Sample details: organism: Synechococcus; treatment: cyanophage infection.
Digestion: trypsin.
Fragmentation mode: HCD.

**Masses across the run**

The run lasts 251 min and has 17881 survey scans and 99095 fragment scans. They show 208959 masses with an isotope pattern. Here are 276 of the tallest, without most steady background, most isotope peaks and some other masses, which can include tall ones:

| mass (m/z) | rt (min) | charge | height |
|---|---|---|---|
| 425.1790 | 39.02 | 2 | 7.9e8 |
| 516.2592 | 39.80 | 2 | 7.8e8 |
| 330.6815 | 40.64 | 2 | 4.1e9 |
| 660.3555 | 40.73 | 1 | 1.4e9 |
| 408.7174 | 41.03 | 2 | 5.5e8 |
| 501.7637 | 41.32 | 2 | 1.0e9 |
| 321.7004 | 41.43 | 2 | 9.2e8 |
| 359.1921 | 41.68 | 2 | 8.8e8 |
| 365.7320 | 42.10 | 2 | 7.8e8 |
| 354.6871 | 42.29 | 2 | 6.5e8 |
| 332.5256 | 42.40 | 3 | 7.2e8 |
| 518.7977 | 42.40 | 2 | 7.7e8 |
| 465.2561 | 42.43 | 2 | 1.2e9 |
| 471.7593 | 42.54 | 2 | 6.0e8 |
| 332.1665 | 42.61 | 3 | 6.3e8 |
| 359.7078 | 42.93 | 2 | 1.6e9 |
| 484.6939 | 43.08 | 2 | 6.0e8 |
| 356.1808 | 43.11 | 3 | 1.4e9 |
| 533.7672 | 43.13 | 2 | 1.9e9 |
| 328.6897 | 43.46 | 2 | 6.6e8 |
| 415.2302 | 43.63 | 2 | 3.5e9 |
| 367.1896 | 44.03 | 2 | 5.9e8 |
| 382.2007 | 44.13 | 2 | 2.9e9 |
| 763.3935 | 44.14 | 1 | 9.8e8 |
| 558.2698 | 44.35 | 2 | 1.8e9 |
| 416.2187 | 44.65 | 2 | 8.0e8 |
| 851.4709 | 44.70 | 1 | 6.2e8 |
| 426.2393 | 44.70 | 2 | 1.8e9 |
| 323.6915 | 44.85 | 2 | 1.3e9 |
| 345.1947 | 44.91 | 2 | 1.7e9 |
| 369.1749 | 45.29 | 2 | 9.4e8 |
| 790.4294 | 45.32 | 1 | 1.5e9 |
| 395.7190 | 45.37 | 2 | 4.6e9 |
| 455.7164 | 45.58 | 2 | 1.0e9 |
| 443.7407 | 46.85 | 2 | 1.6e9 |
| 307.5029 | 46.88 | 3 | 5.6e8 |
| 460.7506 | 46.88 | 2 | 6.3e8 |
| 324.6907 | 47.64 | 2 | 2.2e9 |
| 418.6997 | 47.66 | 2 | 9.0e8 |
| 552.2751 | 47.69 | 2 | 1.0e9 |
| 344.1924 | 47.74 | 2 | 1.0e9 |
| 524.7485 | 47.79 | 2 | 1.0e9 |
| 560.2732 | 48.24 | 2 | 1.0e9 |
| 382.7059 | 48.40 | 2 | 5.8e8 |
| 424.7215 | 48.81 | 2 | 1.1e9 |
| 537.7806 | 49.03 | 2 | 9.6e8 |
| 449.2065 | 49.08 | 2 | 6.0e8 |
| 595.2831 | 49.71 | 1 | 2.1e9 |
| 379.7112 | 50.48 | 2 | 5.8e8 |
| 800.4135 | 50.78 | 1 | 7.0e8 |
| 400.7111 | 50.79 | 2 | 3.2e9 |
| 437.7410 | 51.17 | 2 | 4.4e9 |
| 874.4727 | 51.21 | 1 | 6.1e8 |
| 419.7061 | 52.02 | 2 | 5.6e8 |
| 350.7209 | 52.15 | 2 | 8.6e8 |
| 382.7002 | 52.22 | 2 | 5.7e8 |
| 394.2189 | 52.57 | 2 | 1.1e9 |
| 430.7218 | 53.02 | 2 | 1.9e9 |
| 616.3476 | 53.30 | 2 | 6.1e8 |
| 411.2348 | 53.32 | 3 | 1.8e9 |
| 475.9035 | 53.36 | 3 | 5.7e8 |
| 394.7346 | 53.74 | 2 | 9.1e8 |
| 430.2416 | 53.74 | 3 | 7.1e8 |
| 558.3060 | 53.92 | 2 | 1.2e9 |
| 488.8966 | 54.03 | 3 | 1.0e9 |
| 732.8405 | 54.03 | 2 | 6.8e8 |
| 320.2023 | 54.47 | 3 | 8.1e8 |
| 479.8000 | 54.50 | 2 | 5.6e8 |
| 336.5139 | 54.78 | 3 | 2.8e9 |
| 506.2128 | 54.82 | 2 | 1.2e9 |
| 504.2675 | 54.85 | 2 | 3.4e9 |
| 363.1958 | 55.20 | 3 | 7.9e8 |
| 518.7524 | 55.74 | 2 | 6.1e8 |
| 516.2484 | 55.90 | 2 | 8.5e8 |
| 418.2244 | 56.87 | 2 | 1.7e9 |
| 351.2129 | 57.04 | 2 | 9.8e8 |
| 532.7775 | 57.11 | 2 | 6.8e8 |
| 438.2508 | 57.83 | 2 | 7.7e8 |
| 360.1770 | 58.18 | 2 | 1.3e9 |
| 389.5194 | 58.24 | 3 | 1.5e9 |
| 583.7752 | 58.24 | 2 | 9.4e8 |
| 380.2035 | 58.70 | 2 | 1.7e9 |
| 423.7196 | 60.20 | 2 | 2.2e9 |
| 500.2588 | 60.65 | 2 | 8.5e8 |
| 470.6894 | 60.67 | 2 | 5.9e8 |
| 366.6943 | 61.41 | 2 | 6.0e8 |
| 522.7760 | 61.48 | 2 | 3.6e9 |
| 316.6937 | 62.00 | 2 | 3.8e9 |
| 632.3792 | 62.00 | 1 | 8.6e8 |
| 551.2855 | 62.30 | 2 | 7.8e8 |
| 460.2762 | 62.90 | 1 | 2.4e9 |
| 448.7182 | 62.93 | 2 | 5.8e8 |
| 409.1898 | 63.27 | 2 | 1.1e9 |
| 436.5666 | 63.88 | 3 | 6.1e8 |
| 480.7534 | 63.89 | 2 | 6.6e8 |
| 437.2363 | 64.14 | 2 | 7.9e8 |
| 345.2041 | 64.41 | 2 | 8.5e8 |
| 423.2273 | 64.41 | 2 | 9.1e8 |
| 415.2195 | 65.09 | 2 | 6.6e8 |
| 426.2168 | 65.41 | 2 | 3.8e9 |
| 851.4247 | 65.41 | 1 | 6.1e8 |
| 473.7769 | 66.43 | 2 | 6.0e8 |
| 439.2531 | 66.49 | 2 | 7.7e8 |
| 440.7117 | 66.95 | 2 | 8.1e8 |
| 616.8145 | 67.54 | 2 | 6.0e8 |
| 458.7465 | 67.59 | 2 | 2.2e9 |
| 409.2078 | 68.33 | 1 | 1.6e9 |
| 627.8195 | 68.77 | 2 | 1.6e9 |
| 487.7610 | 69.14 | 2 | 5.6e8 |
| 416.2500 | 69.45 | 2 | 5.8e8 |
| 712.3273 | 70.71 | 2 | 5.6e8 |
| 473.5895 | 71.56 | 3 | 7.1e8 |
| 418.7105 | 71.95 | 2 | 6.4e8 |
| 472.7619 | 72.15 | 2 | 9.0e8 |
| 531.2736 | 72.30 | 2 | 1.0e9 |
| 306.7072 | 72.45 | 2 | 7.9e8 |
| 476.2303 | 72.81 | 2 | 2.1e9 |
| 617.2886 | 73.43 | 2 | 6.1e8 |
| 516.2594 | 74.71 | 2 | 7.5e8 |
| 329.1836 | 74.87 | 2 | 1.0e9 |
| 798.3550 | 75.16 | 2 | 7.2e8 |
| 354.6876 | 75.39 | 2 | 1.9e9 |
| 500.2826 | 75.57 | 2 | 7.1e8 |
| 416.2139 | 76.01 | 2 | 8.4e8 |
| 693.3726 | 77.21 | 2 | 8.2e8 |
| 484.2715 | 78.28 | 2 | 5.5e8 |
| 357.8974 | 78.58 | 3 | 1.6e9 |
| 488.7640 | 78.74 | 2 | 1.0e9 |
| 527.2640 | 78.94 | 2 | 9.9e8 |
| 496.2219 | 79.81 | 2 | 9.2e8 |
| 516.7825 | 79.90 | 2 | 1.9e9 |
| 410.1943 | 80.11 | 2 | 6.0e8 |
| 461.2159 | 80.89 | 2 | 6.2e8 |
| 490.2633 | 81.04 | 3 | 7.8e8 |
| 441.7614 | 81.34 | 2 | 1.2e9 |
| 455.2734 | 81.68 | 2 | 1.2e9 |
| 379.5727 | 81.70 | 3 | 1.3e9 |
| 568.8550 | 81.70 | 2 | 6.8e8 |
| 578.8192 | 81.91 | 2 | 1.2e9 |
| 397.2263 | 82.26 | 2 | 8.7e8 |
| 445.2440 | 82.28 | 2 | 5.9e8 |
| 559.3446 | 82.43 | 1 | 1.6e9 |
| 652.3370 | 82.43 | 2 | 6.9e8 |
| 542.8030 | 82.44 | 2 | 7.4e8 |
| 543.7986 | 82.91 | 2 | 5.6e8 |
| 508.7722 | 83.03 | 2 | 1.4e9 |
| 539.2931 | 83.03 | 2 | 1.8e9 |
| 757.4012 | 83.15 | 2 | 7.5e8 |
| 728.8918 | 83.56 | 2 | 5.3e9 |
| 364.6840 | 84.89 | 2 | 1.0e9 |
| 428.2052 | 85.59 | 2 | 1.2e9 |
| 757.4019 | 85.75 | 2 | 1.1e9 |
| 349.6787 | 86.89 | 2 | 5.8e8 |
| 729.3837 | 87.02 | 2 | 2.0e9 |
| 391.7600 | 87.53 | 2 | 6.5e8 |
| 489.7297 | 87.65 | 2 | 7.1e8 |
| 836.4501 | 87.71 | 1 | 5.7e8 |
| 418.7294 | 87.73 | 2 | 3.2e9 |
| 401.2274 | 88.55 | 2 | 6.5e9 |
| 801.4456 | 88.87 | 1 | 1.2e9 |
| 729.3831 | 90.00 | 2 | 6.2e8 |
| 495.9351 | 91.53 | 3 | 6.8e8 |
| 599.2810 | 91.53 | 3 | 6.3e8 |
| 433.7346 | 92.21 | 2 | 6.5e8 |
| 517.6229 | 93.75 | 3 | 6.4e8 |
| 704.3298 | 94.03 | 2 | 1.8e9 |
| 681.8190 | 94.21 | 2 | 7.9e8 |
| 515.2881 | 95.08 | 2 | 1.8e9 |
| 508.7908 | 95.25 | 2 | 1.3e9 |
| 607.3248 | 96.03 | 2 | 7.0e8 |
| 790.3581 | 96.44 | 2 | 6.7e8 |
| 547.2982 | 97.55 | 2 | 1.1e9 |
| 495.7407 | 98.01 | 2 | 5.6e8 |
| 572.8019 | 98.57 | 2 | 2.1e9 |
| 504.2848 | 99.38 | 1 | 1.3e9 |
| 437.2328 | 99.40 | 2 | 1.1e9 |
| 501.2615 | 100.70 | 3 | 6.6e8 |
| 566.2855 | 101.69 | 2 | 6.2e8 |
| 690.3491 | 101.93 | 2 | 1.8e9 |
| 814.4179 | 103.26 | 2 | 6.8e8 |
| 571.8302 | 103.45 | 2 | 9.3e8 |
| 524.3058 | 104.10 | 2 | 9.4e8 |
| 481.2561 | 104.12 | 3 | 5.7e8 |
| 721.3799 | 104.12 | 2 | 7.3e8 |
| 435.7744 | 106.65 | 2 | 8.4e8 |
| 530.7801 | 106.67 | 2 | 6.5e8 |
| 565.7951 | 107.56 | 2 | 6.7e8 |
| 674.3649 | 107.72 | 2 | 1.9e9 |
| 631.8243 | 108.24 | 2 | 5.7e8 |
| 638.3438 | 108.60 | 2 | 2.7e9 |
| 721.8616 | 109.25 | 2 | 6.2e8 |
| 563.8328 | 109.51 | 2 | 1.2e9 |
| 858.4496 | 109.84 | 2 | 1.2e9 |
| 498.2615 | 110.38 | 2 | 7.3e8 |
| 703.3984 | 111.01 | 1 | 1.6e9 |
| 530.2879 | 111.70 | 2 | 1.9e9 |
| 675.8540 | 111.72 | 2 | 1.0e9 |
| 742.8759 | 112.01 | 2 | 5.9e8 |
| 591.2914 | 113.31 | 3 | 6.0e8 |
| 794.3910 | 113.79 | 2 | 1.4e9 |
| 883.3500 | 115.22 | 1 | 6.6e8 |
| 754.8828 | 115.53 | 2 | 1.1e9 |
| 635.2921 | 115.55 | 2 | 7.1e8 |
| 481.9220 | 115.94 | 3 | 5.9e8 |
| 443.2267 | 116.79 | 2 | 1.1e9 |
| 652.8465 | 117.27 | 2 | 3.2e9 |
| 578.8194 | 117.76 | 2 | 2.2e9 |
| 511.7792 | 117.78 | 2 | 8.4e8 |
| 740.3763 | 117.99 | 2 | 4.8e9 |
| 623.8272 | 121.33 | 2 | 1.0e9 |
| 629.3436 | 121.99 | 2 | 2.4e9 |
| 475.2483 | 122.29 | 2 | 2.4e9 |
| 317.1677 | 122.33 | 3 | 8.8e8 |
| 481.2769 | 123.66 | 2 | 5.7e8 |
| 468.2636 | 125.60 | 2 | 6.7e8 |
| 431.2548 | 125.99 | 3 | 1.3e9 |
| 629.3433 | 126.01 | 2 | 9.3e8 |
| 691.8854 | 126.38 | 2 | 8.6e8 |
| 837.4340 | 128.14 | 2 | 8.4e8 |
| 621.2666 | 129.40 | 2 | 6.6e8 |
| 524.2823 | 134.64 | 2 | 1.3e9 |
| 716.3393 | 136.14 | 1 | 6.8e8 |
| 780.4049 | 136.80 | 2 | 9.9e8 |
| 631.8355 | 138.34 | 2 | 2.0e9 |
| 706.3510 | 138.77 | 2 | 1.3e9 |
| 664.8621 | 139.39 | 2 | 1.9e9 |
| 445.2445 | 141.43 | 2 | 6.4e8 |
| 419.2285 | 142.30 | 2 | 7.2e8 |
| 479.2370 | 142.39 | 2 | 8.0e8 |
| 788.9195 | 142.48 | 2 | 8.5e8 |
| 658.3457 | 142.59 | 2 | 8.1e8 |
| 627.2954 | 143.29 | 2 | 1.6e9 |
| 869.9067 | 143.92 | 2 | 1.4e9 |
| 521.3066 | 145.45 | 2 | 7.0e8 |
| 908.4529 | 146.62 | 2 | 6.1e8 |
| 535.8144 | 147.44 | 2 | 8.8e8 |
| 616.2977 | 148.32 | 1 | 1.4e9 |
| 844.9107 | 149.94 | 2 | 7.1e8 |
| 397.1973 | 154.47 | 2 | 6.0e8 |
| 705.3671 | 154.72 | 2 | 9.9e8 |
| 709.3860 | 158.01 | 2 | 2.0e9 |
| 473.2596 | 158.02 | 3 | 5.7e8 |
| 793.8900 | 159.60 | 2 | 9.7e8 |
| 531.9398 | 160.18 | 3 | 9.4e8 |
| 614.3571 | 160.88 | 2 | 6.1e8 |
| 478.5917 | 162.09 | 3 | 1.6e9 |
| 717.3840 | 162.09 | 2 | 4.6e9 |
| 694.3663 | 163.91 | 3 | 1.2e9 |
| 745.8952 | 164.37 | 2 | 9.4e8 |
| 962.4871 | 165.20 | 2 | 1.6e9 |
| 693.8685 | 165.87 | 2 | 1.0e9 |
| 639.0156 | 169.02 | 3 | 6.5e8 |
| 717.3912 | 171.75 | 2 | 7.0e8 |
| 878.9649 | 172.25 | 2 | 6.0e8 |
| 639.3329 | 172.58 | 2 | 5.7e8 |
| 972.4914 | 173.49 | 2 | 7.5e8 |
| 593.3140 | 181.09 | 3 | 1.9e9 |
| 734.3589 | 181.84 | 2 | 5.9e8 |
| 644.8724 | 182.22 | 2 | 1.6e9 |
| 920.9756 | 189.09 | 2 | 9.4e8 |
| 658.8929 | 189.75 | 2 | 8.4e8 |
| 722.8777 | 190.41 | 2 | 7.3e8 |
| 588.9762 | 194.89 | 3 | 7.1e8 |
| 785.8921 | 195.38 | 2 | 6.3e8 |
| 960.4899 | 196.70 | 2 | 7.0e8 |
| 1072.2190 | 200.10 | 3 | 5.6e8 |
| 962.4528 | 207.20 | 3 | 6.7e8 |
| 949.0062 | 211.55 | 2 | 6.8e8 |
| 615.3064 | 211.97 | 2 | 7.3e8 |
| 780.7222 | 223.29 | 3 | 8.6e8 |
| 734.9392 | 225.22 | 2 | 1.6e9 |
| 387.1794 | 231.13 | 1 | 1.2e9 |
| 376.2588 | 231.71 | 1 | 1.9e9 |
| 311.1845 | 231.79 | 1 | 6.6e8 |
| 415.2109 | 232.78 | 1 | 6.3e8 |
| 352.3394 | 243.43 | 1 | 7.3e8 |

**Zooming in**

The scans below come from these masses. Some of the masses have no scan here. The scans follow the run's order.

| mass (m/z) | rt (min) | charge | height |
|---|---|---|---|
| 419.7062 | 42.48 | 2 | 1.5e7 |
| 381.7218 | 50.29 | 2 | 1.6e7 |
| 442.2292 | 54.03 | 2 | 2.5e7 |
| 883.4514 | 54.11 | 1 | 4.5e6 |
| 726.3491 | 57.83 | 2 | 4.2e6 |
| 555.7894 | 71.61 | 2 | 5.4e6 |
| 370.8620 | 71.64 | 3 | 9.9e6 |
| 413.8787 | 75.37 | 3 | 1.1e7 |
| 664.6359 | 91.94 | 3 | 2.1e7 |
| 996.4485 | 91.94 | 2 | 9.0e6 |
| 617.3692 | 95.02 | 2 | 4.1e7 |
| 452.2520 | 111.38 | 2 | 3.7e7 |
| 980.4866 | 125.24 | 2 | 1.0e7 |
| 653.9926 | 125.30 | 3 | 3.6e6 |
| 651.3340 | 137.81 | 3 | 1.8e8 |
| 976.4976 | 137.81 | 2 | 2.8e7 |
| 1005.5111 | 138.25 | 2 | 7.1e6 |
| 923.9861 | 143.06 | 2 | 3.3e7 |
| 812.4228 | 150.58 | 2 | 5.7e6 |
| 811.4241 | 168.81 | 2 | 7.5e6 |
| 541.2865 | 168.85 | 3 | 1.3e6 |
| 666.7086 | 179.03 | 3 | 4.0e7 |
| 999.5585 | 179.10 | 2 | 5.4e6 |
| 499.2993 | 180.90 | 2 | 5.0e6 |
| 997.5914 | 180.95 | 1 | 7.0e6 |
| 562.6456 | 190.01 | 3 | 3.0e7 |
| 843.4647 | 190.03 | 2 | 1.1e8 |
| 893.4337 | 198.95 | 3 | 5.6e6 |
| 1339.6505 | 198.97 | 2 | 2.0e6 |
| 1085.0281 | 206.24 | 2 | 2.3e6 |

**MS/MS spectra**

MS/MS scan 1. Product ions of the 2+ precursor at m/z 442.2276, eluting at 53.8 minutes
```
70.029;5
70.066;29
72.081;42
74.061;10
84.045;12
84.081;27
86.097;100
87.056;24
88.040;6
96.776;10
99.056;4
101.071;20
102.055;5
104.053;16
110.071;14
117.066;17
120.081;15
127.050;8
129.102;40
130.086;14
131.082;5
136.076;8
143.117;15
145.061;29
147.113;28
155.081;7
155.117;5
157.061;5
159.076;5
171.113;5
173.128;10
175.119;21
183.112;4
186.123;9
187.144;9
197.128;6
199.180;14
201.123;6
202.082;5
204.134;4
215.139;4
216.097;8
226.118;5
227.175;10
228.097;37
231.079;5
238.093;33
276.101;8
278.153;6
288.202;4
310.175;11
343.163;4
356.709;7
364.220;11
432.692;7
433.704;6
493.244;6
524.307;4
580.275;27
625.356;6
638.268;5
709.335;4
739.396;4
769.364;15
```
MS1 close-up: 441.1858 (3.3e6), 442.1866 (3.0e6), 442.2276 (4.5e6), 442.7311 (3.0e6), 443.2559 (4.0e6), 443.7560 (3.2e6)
Likeliest peptide: SGNTTLYK (confident, 99%)
Fragment annotation: 74.061 (Imm-T), 84.081 (Imm-K-17), 86.097 (Imm-L/I), 87.056 (Imm-N), 117.066 (a2), 127.050 (b2-18), 129.102 (y1-18), 130.086 (y1-17), 136.076 (Imm-Y), 145.061 (b2), 147.113 (y1), 310.175 (y2), 524.307 (y4), 625.356 (y5), 739.396 (y6)

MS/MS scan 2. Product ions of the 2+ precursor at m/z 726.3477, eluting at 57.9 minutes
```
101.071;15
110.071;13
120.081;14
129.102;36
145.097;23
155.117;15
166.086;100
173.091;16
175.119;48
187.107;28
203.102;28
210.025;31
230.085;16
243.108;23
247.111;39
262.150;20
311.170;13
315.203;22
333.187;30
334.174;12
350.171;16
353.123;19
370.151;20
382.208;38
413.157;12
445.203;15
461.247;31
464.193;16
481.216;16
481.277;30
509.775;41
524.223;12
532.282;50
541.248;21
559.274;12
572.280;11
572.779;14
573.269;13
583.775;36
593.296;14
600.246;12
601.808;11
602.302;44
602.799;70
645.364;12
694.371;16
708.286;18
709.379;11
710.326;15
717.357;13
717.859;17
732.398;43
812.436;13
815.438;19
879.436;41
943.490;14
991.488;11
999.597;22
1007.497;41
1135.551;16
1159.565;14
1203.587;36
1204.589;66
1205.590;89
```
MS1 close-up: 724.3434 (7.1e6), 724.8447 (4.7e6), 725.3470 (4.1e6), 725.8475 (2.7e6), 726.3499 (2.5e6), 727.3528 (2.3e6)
Likeliest peptide: TTNQQM[+15.9949]SLAQASR (confident, 99%)
Fragment annotation: 101.071 (Imm-Q), 175.119 (y1), 203.102 (b2), 262.150 (y2), 333.187 (y3), 445.203 (b4), 461.247 (y4), 532.282 (y5), 559.274 (y10-18^2), 573.269 (b5), 645.364 (y6), 732.398 (y7), 815.438 (y8-64), 879.436 (y8), 943.490 (y9-64), 1007.497 (y9), 1135.551 (y10)

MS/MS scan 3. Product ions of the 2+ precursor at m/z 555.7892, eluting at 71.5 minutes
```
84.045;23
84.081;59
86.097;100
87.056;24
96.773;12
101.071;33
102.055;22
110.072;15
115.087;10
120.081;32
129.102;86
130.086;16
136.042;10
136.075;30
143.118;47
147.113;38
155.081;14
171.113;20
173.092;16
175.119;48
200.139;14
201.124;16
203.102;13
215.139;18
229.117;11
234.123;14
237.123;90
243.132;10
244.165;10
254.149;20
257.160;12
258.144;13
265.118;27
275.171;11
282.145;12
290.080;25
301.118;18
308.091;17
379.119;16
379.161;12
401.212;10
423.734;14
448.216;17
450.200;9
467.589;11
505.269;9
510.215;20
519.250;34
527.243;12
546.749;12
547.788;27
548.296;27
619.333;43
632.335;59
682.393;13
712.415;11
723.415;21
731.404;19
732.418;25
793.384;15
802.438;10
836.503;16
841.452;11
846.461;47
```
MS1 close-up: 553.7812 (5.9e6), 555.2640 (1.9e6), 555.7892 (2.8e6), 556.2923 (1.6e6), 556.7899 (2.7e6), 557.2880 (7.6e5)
Likeliest peptide: TYNLAMNRK (confident, 99%)
Fragment annotation: 84.081 (Imm-K-17), 86.097 (Imm-L/I), 87.056 (Imm-N), 129.102 (y1-18), 130.086 (y1-17), 136.075 (Imm-Y), 147.113 (y1), 237.123 (a2), 265.118 (b2), 379.161 (b3), 423.734 (y7^2), 505.269 (y8^2), 548.296 (y4), 619.333 (y5), 732.418 (y6), 846.461 (y7)

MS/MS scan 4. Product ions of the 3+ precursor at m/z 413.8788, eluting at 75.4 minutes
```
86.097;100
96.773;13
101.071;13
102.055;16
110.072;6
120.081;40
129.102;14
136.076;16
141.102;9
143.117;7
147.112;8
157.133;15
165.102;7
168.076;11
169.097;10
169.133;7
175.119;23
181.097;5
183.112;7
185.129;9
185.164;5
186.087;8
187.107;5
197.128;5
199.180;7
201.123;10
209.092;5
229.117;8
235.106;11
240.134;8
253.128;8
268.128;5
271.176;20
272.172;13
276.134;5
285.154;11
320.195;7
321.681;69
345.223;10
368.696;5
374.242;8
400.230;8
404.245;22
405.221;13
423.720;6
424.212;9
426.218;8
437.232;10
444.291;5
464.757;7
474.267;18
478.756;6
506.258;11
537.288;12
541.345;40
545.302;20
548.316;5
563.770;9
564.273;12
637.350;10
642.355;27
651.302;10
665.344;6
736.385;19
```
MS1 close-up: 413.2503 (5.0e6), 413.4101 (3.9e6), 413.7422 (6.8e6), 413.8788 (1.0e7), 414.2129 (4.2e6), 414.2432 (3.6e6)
Likeliest peptide: LDFQAQHQPR (confident, 99%)
Fragment annotation: 86.097 (Imm-L/I), 101.071 (Imm-Q), 110.072 (Imm-H), 120.081 (Imm-F), 175.119 (y1), 201.123 (a2), 229.117 (b2), 272.172 (y2), 368.696 (y6^2), 400.230 (y3), 424.212 (y7-17^2), 506.258 (y8^2), 537.288 (y4), 563.770 (y9^2), 564.273 (y9^2 iso1), 665.344 (y5), 736.385 (y6)
Likely interfering peptide: QGVPVAVR (2+, m/z 413.25): 186.087 (b2), 285.154 (b3), 345.223 (y3), 444.291 (y4), 541.345 (y5)

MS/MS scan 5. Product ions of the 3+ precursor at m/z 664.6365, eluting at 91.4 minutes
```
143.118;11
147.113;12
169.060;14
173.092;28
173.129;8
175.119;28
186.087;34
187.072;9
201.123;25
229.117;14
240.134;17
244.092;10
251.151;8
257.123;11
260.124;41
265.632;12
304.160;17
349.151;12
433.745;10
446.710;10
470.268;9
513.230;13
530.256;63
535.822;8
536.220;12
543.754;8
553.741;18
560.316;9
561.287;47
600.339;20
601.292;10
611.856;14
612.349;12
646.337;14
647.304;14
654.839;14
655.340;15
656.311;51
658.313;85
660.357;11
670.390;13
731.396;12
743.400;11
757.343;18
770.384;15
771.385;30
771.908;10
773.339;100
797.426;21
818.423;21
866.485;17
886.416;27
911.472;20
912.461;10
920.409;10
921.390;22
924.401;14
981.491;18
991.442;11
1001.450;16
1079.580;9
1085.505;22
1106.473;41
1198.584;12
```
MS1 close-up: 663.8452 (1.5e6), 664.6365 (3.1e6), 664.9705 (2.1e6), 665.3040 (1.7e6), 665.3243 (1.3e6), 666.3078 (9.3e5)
Likeliest peptide: GQAEKQDYADIDGAPEER (confident, 99%)
Fragment annotation: 169.060 (b2-17), 175.119 (y1), 186.087 (b2), 187.072 (int(AD)), 201.123 (int(DI-28)), 229.117 (int(DI)), 244.092 (int(QD)), 257.123 (b3), 265.632 (y4^2), 304.160 (y2), 513.230 (y4-17), 530.256 (y4), 553.741 (b10^2), 601.292 (y5), 658.313 (y6), 757.343 (b7), 773.339 (y7), 886.416 (y8), 920.409 (b8), 991.442 (b9), 1001.450 (y9), 1106.473 (b10)

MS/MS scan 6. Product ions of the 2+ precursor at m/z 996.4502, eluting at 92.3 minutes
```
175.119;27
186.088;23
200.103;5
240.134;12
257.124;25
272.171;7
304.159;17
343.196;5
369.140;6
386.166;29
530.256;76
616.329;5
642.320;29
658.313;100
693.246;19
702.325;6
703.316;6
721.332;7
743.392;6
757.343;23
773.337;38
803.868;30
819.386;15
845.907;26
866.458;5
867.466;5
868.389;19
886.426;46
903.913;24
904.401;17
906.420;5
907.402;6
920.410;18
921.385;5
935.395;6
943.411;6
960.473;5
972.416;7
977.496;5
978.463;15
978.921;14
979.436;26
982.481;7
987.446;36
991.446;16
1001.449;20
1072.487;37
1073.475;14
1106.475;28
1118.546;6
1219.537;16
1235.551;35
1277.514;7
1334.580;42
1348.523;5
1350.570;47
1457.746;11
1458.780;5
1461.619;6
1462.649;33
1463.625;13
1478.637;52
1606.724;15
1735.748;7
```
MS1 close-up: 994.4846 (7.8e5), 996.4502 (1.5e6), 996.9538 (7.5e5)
The same neutral mass as scan 5, at another charge. The peaks in common include scan 5's b10, y1, y2, y4, y6, y7, y8 and y9.
Likeliest peptide: GQAEKQDYADIDGAPEER (confident, 99%)
Fragment annotation: 175.119 (y1), 186.088 (b2), 200.103 (int(QA)), 257.124 (b3), 304.159 (y2), 369.140 (b4-17), 386.166 (b4), 530.256 (y4), 642.320 (b6), 658.313 (y6), 757.343 (b7), 773.337 (y7), 803.868 (y14^2), 868.389 (y15^2), 886.426 (y8), 903.913 (y16^2), 920.410 (b8), 987.446 (prec-18^2), 991.446 (b9), 1001.449 (y9), 1072.487 (y10), 1106.475 (b10), 1235.551 (y11), 1334.580 (b12), 1350.570 (y12), 1461.619 (y13-17), 1462.649 (b14), 1478.637 (y13), 1606.724 (y14)

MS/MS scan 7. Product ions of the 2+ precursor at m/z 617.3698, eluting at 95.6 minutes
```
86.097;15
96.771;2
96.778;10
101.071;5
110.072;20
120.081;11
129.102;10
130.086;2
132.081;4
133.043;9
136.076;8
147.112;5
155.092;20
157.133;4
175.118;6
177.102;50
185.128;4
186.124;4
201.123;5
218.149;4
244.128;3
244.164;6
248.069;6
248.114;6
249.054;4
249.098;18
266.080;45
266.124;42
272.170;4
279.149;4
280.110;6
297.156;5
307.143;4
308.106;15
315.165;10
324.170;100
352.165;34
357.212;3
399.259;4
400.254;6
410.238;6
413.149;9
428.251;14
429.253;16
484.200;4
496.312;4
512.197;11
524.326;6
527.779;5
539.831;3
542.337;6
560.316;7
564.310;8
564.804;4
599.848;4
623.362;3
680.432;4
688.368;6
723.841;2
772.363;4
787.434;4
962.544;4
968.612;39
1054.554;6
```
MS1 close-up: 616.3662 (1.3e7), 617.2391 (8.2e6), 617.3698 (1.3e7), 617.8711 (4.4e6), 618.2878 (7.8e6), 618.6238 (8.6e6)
Likeliest peptide: HQPTVVVLAAAK (fairly confident, 90%)
Fragment annotation: 86.097 (Imm-L/I), 101.071 (Imm-Q), 110.072 (Imm-H), 129.102 (y1-18), 130.086 (y1-17), 147.112 (y1), 201.123 (y2-17), 218.149 (y2), 248.114 (b2-18), 249.098 (b2-17), 266.124 (b2), 399.259 (int(TVVV)), 429.253 (b8-17^2), 496.312 (int(PTVVV)), 539.831 (y11-18^2), 968.612 (y10)

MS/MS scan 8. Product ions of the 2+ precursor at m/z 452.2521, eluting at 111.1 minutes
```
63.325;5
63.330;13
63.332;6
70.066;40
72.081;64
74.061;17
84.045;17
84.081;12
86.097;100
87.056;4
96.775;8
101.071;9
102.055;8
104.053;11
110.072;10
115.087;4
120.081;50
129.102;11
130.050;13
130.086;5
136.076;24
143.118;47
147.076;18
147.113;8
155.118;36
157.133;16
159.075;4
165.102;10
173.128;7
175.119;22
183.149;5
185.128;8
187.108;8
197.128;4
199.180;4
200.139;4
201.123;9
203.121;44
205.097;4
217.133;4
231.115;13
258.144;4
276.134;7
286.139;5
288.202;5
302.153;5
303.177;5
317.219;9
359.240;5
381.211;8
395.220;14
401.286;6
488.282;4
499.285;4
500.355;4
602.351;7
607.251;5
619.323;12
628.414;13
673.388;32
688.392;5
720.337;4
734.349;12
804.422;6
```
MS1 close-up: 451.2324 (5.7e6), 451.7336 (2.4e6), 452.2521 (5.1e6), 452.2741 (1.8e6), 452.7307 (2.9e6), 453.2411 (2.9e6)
Likeliest peptide: VMAGLDGIK (leaning, 65%)
Fragment annotation: 72.081 (Imm-V), 84.081 (Imm-K-17), 86.097 (Imm-L/I), 104.053 (Imm-M), 129.102 (y1-18), 130.086 (y1-17), 147.113 (y1), 203.121 (a2), 231.115 (b2), 286.139 (int(GLD)), 302.153 (b3), 317.219 (y3), 602.351 (y6), 673.388 (y7), 804.422 (y8)

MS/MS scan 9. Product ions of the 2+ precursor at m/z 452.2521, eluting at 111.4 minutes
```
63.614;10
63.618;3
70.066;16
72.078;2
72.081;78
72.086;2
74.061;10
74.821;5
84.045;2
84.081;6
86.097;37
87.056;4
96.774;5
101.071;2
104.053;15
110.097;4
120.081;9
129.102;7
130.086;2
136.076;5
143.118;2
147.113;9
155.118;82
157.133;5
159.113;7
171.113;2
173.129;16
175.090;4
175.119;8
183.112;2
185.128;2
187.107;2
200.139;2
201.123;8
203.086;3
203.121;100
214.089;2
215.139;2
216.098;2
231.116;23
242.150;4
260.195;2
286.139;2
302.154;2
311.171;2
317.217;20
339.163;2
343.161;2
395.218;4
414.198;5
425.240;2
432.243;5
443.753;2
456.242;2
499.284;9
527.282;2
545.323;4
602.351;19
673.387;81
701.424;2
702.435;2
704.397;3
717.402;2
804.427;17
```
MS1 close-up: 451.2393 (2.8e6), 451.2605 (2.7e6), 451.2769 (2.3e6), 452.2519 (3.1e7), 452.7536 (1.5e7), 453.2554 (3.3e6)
Likeliest peptide: VMAGLDGIK (confident, 99%)
Fragment annotation: 72.081 (Imm-V), 84.081 (Imm-K-17), 86.097 (Imm-L/I), 104.053 (Imm-M), 129.102 (y1-18), 130.086 (y1-17), 143.118 (int(GL-28)), 147.113 (y1), 171.113 (int(GL)), 175.090 (int(MA-28)), 203.086 (int(MA)), 203.121 (a2), 231.116 (b2), 242.150 (int(AGL)), 260.195 (y2), 286.139 (int(GLD)), 302.154 (b3), 317.217 (y3), 343.161 (int(GLDG)), 432.243 (y4), 545.323 (y5), 602.351 (y6), 673.387 (y7), 804.427 (y8)

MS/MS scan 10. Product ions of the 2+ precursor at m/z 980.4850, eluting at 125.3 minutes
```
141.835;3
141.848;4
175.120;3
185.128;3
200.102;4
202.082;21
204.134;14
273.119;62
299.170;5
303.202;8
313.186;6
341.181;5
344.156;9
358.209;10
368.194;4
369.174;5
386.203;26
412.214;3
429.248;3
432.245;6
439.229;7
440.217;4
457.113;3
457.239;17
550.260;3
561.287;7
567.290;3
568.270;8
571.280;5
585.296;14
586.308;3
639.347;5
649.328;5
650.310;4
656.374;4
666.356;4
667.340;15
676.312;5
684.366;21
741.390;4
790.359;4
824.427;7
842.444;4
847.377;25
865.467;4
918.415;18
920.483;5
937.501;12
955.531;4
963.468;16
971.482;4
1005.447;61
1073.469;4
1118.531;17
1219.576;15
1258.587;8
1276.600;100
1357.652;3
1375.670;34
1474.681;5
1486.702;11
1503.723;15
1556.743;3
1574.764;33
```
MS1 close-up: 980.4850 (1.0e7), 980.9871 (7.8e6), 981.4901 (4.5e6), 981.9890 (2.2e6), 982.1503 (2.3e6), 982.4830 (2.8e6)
Likeliest peptide: SNAIAQVGTISAGNDEEVGK (confident, 99%)
Fragment annotation: 185.128 (int(AI)), 200.102 (int(AQ)), 202.082 (b2), 204.134 (y2), 273.119 (b3), 299.170 (int(NAI)), 303.202 (y3), 313.186 (int(IAQ)), 358.209 (a4), 368.194 (b4-18), 369.174 (b4-17), 386.203 (b4), 429.248 (a5), 432.245 (y4), 439.229 (b5-18), 440.217 (b5-17), 457.239 (b5), 561.287 (y5), 567.290 (b6-18), 568.270 (b6-17), 585.296 (b6), 656.374 (a7), 666.356 (b7-18), 667.340 (b7-17), 676.312 (y6), 684.366 (b7), 741.390 (b8), 790.359 (y7), 824.427 (b9-18), 847.377 (y8), 918.415 (y9), 937.501 (b10-18), 971.482 (prec-18^2), 1005.447 (y10), 1118.531 (y11), 1219.576 (y12), 1258.587 (y13-18), 1276.600 (y13), 1357.652 (y14-18), 1375.670 (y14), 1486.702 (y15-17), 1503.723 (y15), 1556.743 (y16-18), 1574.764 (y16)

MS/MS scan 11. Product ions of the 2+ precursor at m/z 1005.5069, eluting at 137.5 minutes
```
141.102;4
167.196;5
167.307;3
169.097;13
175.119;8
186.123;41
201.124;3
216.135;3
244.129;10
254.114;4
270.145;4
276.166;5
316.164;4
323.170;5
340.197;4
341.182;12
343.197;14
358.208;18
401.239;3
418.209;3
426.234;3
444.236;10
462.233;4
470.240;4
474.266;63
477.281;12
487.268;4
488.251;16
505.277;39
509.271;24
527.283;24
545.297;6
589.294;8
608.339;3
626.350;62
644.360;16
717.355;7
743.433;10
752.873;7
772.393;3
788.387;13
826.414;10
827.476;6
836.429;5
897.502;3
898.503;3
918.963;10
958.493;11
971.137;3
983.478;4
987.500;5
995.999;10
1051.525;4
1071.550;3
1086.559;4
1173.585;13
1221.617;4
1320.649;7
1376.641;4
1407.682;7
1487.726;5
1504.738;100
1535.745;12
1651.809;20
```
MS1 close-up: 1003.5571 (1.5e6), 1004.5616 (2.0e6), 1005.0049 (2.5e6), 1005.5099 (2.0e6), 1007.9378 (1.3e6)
Likeliest peptide: ATK[+58.0055]FPSFSQGLAQDPTTR (tentative, 40%)
Fragment annotation: 175.119 (y1), 276.166 (y2), 341.182 (b3-18), 474.266 (y4), 488.251 (b4-18), 589.294 (y5), 717.355 (y6), 752.873 (y14^2), 788.387 (y7), 826.414 (y15^2), 958.493 (y9), 1086.559 (y10), 1173.585 (y11), 1320.649 (y12), 1407.682 (y13), 1504.738 (y14), 1651.809 (y15)

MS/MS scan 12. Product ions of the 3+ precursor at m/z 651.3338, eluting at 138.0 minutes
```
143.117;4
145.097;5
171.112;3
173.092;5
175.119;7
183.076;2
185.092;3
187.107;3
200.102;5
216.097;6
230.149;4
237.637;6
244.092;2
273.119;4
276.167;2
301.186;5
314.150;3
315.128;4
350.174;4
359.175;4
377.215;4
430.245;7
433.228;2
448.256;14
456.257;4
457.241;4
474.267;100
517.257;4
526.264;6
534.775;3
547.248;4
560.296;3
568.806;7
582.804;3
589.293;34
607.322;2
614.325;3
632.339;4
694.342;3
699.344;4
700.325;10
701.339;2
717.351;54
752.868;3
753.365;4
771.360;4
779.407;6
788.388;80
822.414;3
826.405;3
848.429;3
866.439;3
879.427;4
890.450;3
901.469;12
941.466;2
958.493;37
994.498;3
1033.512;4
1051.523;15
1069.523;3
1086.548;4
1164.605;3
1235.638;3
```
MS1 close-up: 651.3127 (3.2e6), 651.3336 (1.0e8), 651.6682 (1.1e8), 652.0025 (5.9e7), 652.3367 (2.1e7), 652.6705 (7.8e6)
Likeliest peptide: ATKFPSFSQGLAQDPTTR (confident, 99%)
Fragment annotation: 143.117 (int(GL-28)), 145.097 (a2), 171.112 (int(GL)), 173.092 (b2), 175.119 (y1), 185.092 (int(PS)), 200.102 (int(AQ)), 216.097 (int(SQ)), 230.149 (int(TK)), 237.637 (y4^2), 244.092 (int(QD)), 273.119 (int(SQG)), 276.167 (y2), 301.186 (b3), 315.128 (int(AQD)), 350.174 (y6-18^2), 359.175 (y6^2), 377.215 (y3), 430.245 (b4-18), 448.256 (b4), 456.257 (y4-18), 457.241 (y4-17), 474.267 (y4), 517.257 (b10-18^2), 526.264 (b10^2), 534.775 (y10-18^2), 547.248 (int(PSFSQ)), 582.804 (b11^2), 589.293 (y5), 614.325 (b6-18), 632.339 (b6), 699.344 (y6-18), 700.325 (y6-17), 717.351 (y6), 752.868 (y14^2), 753.365 (y14^2 iso1), 771.360 (y7-17), 779.407 (b7), 788.388 (y7), 826.405 (y15^2), 848.429 (b8-18), 866.439 (b8), 890.450 (y16^2), 901.469 (y8), 941.466 (y9-17), 958.493 (y9), 994.498 (b9), 1033.512 (b10-18), 1051.523 (b10), 1069.523 (y10-17), 1086.548 (y10), 1164.605 (b11), 1235.638 (b12)

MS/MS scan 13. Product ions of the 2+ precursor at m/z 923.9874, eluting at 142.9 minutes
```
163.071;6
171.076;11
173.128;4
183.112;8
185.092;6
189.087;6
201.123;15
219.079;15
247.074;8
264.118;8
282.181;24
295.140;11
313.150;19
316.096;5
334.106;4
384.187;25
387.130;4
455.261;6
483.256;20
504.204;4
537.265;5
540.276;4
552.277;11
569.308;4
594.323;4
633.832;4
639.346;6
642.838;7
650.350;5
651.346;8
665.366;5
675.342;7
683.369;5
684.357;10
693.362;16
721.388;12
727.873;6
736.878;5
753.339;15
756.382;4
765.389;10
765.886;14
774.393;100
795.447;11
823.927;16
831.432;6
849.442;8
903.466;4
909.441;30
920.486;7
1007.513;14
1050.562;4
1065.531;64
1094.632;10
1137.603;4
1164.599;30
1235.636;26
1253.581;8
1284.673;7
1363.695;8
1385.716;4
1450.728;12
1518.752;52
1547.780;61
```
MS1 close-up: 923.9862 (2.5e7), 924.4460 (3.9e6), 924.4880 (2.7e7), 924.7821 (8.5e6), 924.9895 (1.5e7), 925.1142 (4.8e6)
Likeliest peptide: ISVPSQAVGVRPSASFTSG (confident, 99%)
Fragment annotation: 163.071 (y2), 171.076 (int(TS-18)), 173.128 (a2), 183.112 (b2-18), 185.092 (int(PS)), 189.087 (int(TS)), 201.123 (b2), 264.118 (y3), 282.181 (b3-18), 295.140 (int(PSQ-18)), 313.150 (int(PSQ)), 384.187 (int(PSQA)), 483.256 (int(PSQAV)), 540.276 (int(PSQAVG)), 594.323 (b6-18), 665.366 (b7-18), 683.369 (b7), 753.339 (y8), 765.389 (y16-18^2), 765.886 (y16-17^2), 774.393 (y16^2), 823.927 (y17^2), 909.441 (y9), 1065.531 (y11), 1094.632 (b11), 1164.599 (y12), 1235.636 (y13), 1363.695 (y14), 1450.728 (y15), 1547.780 (y16)

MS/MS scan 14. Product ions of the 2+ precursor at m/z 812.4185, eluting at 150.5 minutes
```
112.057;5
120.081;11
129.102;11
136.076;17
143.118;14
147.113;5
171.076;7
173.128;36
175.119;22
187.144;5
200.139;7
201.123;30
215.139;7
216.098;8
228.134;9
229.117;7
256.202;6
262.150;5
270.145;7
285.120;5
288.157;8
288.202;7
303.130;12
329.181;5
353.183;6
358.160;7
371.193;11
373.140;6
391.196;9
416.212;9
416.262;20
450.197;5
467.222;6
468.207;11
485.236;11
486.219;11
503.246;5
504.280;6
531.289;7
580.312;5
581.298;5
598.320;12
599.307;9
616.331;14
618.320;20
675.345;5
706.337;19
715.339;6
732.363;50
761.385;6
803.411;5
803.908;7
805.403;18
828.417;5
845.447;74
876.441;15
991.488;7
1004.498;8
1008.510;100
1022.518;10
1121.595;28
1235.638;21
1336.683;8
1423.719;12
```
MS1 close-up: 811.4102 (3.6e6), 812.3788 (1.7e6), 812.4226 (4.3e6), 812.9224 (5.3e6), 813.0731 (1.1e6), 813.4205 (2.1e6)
Likeliest peptide: SLSTNLYLNSDGAIR (confident, 99%)
Fragment annotation: 136.076 (Imm-Y), 173.128 (a2), 175.119 (y1), 200.139 (int(NL-28)), 201.123 (b2), 216.098 (int(TN)), 228.134 (int(NL)), 270.145 (b3-18), 285.120 (int(STN-18)), 288.157 (b3), 288.202 (y2), 303.130 (int(STN)), 329.181 (int(TNL)), 371.193 (b4-18), 391.196 (int(NLY)), 416.212 (int(LSTN)), 416.262 (y4), 485.236 (b5-18), 486.219 (b5-17), 503.246 (b5), 504.280 (int(NLYL)), 531.289 (y5), 598.320 (b6-18), 599.307 (b6-17), 616.331 (b6), 618.320 (y6), 715.339 (y7-17), 732.363 (y7), 761.385 (b7-18), 803.411 (prec-18^2), 803.908 (prec-17^2), 828.417 (y8-17), 845.447 (y8), 991.488 (y9-17), 1008.510 (y9), 1121.595 (y10), 1235.638 (y11), 1336.683 (y12), 1423.719 (y13)

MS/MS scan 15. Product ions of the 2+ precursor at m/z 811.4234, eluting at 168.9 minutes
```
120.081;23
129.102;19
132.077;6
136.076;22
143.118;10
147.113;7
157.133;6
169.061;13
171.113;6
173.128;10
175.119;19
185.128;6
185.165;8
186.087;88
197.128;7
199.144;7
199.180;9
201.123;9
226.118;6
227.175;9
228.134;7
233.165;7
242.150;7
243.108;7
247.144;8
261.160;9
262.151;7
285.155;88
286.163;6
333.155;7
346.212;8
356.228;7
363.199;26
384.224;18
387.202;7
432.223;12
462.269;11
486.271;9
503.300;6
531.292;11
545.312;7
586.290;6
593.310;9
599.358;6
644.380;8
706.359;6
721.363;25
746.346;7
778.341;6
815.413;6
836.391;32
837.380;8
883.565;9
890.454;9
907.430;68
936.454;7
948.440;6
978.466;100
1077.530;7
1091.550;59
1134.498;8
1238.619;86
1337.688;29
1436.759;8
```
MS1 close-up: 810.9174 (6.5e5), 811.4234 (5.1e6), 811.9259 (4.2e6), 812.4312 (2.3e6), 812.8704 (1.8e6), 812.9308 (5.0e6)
Likeliest peptide: GQVVFLAADQMVTSR (confident, 99%)
Fragment annotation: 120.081 (Imm-F), 157.133 (int(LA-28)), 169.061 (b2-17), 173.128 (int(VT-28)), 175.119 (y1), 185.128 (int(LA)), 186.087 (b2), 199.144 (int(VV)), 201.123 (int(VT)), 228.134 (int(QV)), 233.165 (int(FL-28)), 247.144 (int(VF)), 261.160 (int(FL)), 262.151 (y2), 285.155 (b3), 346.212 (int(VVF)), 356.228 (a4), 363.199 (y3), 384.224 (b4), 462.269 (y4), 503.300 (a5), 531.292 (b5), 593.310 (y5), 644.380 (b6), 721.363 (y6), 836.391 (y7), 907.430 (y8), 978.466 (y9), 1091.550 (y10), 1238.619 (y11), 1337.688 (y12), 1436.759 (y13)

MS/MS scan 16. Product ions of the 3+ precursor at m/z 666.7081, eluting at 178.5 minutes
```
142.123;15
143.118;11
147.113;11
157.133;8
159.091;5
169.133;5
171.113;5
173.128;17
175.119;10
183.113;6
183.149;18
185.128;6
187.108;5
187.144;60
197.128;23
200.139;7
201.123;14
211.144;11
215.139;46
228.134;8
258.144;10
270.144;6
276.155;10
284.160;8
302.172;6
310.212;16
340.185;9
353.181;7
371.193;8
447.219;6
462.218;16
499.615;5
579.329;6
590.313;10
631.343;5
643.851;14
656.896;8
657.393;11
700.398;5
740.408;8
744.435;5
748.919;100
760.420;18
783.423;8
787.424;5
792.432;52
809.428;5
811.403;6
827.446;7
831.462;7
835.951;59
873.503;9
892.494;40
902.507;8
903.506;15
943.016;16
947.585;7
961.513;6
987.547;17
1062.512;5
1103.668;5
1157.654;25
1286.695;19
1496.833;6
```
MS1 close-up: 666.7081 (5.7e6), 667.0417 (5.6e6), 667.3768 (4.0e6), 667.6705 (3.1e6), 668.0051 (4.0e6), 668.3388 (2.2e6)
Likeliest peptide: ITISSPIEGLNLGLKGEEK (confident, 99%)
Fragment annotation: 143.118 (int(GL-28)), 147.113 (y1), 171.113 (int(GL)), 173.128 (int(IS-28)), 183.113 (int(IS-18)), 183.149 (int(PI-28)), 187.144 (a2), 197.128 (b2-18), 200.139 (int(LN-28)), 201.123 (int(IS)), 211.144 (int(PI)), 215.139 (b2), 228.134 (int(LN)), 258.144 (y2-18), 276.155 (y2), 284.160 (int(TIS-18)), 302.172 (int(TIS)), 310.212 (b3-18), 340.185 (int(PIE)), 462.218 (y4), 579.329 (y11^2), 590.313 (y5), 643.851 (y12^2), 700.398 (y13^2), 740.408 (y14-17^2), 748.919 (y14^2), 760.420 (y7), 783.423 (y15-18^2), 792.432 (y15^2), 835.951 (y16^2), 873.503 (y8), 892.494 (y17^2), 943.016 (y18^2), 987.547 (y9), 1157.654 (y11), 1286.695 (y12), 1496.833 (y14)

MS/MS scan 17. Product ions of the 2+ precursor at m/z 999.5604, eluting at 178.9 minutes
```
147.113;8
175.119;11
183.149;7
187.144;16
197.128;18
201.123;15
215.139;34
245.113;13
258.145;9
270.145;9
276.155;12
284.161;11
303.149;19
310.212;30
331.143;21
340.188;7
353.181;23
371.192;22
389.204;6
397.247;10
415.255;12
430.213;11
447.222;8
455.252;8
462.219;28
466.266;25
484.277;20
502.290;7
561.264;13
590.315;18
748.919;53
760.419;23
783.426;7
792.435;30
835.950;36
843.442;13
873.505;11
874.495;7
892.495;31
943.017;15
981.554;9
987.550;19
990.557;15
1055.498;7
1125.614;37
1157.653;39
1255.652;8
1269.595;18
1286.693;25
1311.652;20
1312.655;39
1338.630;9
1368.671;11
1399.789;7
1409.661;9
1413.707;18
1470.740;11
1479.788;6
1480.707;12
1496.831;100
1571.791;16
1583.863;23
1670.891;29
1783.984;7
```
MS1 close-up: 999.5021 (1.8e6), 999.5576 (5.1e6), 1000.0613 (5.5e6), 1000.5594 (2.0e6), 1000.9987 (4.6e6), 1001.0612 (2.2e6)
The same neutral mass as scan 16, in a different charge state and at about the same time. The peaks in common include scan 16's y11, y12, y14, y14^2, y15^2, y16^2, y17^2 and y18^2.
Likeliest peptide: ITISSPIEGLNLGLKGEEK (confident, 99%)
Fragment annotation: 147.113 (y1), 187.144 (a2), 197.128 (b2-18), 201.123 (int(IS)), 215.139 (b2), 258.145 (y2-18), 276.155 (y2), 310.212 (b3-18), 340.188 (int(PIE)), 389.204 (int(TISS)), 397.247 (b4-18), 415.255 (b4), 462.219 (y4), 484.277 (b5-18), 502.290 (b5), 590.315 (y5), 748.919 (y14^2), 760.419 (y7), 783.426 (y15-18^2), 792.435 (y15^2), 835.950 (y16^2), 873.505 (y8), 892.495 (y17^2), 943.017 (y18^2), 987.550 (y9), 990.557 (prec-18^2), 1125.614 (b11), 1157.653 (y11), 1286.693 (y12), 1399.789 (y13), 1496.831 (y14), 1583.863 (y15), 1670.891 (y16), 1783.984 (y17)

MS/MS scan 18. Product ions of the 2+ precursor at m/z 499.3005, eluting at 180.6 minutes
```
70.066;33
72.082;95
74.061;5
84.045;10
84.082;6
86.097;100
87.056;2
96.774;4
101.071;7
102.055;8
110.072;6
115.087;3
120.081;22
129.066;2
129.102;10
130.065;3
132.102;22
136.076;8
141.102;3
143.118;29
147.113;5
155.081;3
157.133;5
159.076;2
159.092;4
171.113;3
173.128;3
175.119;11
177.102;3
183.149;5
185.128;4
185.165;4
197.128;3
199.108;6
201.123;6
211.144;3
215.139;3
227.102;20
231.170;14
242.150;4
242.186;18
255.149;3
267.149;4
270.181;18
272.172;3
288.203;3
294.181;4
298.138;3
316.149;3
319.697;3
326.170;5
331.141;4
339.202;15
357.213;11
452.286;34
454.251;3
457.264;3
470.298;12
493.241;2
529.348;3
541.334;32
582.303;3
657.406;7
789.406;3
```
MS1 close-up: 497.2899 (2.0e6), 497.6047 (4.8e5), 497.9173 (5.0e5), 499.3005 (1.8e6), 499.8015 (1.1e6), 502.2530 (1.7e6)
Likeliest peptide: [+57.0215]-IVSLAPEVI (fairly confident, 85%)
Fragment annotation: 70.066 (Imm-P), 72.082 (Imm-V), 84.045 (Imm-E-18), 86.097 (Imm-L/I), 102.055 (Imm-E), 132.102 (y1), 143.118 (a1), 157.133 (int(LA-28)), 171.113 (b1), 173.128 (int(SL-28)), 185.128 (int(LA)), 199.108 (int(PE-28)), 201.123 (int(SL)), 227.102 (int(PE)), 231.170 (y2), 242.186 (a2), 270.181 (b2), 298.138 (int(APE)), 326.170 (int(PEV)), 339.202 (b3-18), 357.213 (b3), 452.286 (b4-18), 457.264 (y4), 470.298 (b4), 541.334 (b5)

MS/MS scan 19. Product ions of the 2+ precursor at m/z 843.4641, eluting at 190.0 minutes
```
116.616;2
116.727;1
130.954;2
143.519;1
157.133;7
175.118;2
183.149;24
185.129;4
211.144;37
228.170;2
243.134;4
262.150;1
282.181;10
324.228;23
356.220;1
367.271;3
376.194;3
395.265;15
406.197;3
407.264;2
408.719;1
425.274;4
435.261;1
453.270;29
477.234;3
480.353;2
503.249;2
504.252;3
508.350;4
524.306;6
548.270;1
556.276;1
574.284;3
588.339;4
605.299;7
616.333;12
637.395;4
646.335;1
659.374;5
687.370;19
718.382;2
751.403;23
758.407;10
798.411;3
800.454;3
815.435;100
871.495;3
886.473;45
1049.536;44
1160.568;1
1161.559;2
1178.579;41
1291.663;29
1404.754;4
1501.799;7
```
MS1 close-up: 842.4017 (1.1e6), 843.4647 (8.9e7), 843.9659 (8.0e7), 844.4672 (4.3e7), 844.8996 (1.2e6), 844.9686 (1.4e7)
Likeliest peptide: AIPLLEYAPITQNSR (confident, 99%)
Fragment annotation: 157.133 (a2), 175.118 (y1), 183.149 (int(IP-28)), 185.129 (b2), 211.144 (int(IP)), 243.134 (int(LE)), 262.150 (y2), 282.181 (b3), 324.228 (int(IPL)), 356.220 (int(LLE)), 367.271 (a4), 376.194 (y3), 395.265 (b4), 406.197 (int(LEY)), 453.270 (int(PLLE)), 477.234 (int(LEYA)), 480.353 (a5), 504.252 (y4), 508.350 (b5), 605.299 (y5), 616.333 (int(PLLEY)), 637.395 (b6), 646.335 (y11^2), 687.370 (int(PLLEYA)), 718.382 (y6), 751.403 (y13^2), 798.411 (y7-17), 800.454 (b7), 815.435 (y7), 871.495 (b8), 886.473 (y8), 1049.536 (y9), 1160.568 (y10-18), 1161.559 (y10-17), 1178.579 (y10), 1291.663 (y11), 1404.754 (y12), 1501.799 (y13)

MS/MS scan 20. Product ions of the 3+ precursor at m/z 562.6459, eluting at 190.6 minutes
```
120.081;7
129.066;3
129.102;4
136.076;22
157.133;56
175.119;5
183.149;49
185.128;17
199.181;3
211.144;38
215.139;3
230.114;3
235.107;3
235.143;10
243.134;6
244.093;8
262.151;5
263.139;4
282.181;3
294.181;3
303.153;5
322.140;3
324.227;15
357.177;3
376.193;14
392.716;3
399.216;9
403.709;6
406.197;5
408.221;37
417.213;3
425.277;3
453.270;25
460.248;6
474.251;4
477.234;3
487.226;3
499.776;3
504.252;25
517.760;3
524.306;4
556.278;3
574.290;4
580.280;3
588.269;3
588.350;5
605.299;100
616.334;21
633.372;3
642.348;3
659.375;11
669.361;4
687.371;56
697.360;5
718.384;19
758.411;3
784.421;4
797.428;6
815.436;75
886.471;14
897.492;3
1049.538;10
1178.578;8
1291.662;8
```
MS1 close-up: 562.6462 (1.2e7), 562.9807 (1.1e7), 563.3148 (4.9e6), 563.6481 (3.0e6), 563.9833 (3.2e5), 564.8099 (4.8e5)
The same neutral mass as scan 19, at another charge. Shared peaks include scan 19's y4, y5, y6, y7, y8, y9, y10 and y11.
Likeliest peptide: AIPLLEYAPITQNSR (confident, 99%)
Fragment annotation: 136.076 (Imm-Y), 157.133 (a2), 175.119 (y1), 183.149 (int(IP-28)), 185.128 (b2), 211.144 (int(IP)), 215.139 (int(IT)), 230.114 (int(TQ)), 235.107 (int(YA)), 243.134 (int(LE)), 262.151 (y2), 282.181 (b3), 303.153 (y5^2), 324.227 (int(IPL)), 376.193 (y3), 399.216 (y7-18^2), 406.197 (int(LEY)), 408.221 (y7^2), 453.270 (int(PLLE)), 477.234 (int(LEYA)), 487.226 (y4-17), 504.252 (y4), 588.269 (y5-17), 605.299 (y5), 616.334 (int(PLLEY)), 687.371 (int(PLLEYA)), 718.384 (y6), 797.428 (y7-18), 815.436 (y7), 886.471 (y8), 1049.538 (y9), 1178.578 (y10), 1291.662 (y11)

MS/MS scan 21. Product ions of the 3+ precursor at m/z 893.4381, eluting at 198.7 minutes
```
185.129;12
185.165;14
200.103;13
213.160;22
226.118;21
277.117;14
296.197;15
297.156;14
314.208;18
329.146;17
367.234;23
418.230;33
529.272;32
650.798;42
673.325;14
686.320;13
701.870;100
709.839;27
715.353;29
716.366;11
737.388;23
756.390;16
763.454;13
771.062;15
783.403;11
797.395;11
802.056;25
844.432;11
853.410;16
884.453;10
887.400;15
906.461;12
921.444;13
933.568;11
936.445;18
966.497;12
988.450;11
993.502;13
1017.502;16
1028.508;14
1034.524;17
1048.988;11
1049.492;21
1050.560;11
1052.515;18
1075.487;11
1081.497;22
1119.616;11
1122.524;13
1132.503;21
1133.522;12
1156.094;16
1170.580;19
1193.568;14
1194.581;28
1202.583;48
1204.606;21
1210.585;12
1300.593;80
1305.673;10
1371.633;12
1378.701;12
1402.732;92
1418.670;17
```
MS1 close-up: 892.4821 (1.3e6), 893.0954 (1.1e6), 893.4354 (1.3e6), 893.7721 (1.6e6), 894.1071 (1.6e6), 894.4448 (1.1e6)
Likeliest peptide: AEQPAGEGPMLLLAPAGSTGDWPEQR (fairly confident, 90%)
Fragment annotation: 226.118 (int(PAG)), 297.156 (int(QPA)), 329.146 (b3), 529.272 (y4), 650.798 (y12^2), 686.320 (y13^2), 715.353 (y5), 887.400 (y7), 988.450 (y8), 1075.487 (y9), 1081.497 (b11), 1132.503 (y10), 1194.581 (b12), 1300.593 (y12), 1371.633 (y13), 1378.701 (b14)

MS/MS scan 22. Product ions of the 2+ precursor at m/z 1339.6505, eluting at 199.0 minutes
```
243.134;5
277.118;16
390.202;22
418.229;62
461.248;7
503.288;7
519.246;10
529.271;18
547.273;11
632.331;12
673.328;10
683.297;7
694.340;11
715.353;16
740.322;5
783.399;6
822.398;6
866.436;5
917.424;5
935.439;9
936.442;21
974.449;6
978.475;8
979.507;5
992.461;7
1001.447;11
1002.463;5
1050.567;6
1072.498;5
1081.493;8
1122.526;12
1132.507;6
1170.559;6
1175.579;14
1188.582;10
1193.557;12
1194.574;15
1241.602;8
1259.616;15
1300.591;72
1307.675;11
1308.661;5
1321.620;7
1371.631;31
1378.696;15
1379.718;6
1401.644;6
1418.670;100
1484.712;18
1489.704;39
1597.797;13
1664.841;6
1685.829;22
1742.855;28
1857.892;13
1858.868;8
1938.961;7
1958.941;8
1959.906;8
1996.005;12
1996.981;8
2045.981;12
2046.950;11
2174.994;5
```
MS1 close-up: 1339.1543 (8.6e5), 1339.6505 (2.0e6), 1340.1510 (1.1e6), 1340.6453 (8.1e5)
The same neutral mass as scan 21, at another charge and at about the same time. Shared peaks include that scan's b11, b12, b14, y4, y5, y10, y12 and y13.
Likeliest peptide: AEQPAGEGPMLLLAPAGSTGDWPEQR (fairly confident, 90%)
Fragment annotation: 529.271 (y4), 683.297 (b7), 715.353 (y5), 740.322 (b8), 1081.493 (b11), 1132.507 (y10), 1175.579 (y23^2), 1194.574 (b12), 1300.591 (y12), 1307.675 (b13), 1371.631 (y13), 1378.696 (b14), 1484.712 (y14), 1597.797 (y15), 1938.961 (y18), 1996.005 (y19)

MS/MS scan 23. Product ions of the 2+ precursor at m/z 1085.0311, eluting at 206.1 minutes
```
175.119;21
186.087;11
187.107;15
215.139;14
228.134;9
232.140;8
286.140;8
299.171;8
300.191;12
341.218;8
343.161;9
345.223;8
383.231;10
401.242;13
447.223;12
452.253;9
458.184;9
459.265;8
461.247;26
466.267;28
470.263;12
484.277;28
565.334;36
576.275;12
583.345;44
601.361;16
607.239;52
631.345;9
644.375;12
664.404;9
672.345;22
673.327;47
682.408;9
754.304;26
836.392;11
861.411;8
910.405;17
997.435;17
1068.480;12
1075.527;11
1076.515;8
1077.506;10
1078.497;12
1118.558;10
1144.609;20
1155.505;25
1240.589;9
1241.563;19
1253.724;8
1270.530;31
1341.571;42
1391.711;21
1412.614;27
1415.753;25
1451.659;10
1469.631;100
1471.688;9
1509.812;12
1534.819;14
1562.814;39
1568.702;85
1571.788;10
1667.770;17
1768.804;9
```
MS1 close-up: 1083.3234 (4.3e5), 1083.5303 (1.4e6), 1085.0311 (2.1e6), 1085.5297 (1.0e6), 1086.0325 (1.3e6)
Likeliest peptide: unidentified

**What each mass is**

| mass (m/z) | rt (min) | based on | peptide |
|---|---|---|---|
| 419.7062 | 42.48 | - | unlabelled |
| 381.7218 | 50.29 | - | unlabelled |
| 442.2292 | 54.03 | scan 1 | SGNTTLYK |
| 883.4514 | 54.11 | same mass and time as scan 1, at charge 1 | SGNTTLYK |
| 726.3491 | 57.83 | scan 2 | TTNQQM[+15.9949]SLAQASR |
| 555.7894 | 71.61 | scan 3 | TYNLAMNRK |
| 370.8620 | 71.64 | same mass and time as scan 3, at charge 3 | TYNLAMNRK |
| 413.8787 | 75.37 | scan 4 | LDFQAQHQPR |
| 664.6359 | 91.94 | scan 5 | GQAEKQDYADIDGAPEER |
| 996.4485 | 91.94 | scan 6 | GQAEKQDYADIDGAPEER |
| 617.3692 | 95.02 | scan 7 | HQPTVVVLAAAK |
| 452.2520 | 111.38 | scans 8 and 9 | VMAGLDGIK |
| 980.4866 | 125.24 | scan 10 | SNAIAQVGTISAGNDEEVGK |
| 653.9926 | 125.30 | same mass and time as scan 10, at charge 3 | SNAIAQVGTISAGNDEEVGK |
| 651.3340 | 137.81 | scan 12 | ATKFPSFSQGLAQDPTTR |
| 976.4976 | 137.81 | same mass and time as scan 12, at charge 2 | ATKFPSFSQGLAQDPTTR |
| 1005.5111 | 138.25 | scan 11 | ATK[+58.0055]FPSFSQGLAQDPTTR (only a guess) |
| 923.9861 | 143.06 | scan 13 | ISVPSQAVGVRPSASFTSG |
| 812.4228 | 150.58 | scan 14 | SLSTNLYLNSDGAIR |
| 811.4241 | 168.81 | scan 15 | GQVVFLAADQMVTSR |
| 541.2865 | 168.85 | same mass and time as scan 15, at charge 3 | GQVVFLAADQMVTSR |
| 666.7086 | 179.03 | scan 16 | ITISSPIEGLNLGLKGEEK |
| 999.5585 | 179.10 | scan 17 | ITISSPIEGLNLGLKGEEK |
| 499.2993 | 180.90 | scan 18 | [+57.0215]-IVSLAPEVI |
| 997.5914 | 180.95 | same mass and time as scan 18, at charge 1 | [+57.0215]-IVSLAPEVI |
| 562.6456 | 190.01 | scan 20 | AIPLLEYAPITQNSR |
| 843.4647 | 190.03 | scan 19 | AIPLLEYAPITQNSR |
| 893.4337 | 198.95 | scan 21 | AEQPAGEGPMLLLAPAGSTGDWPEQR |
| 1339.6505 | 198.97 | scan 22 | AEQPAGEGPMLLLAPAGSTGDWPEQR |
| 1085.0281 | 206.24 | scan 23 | unlabelled |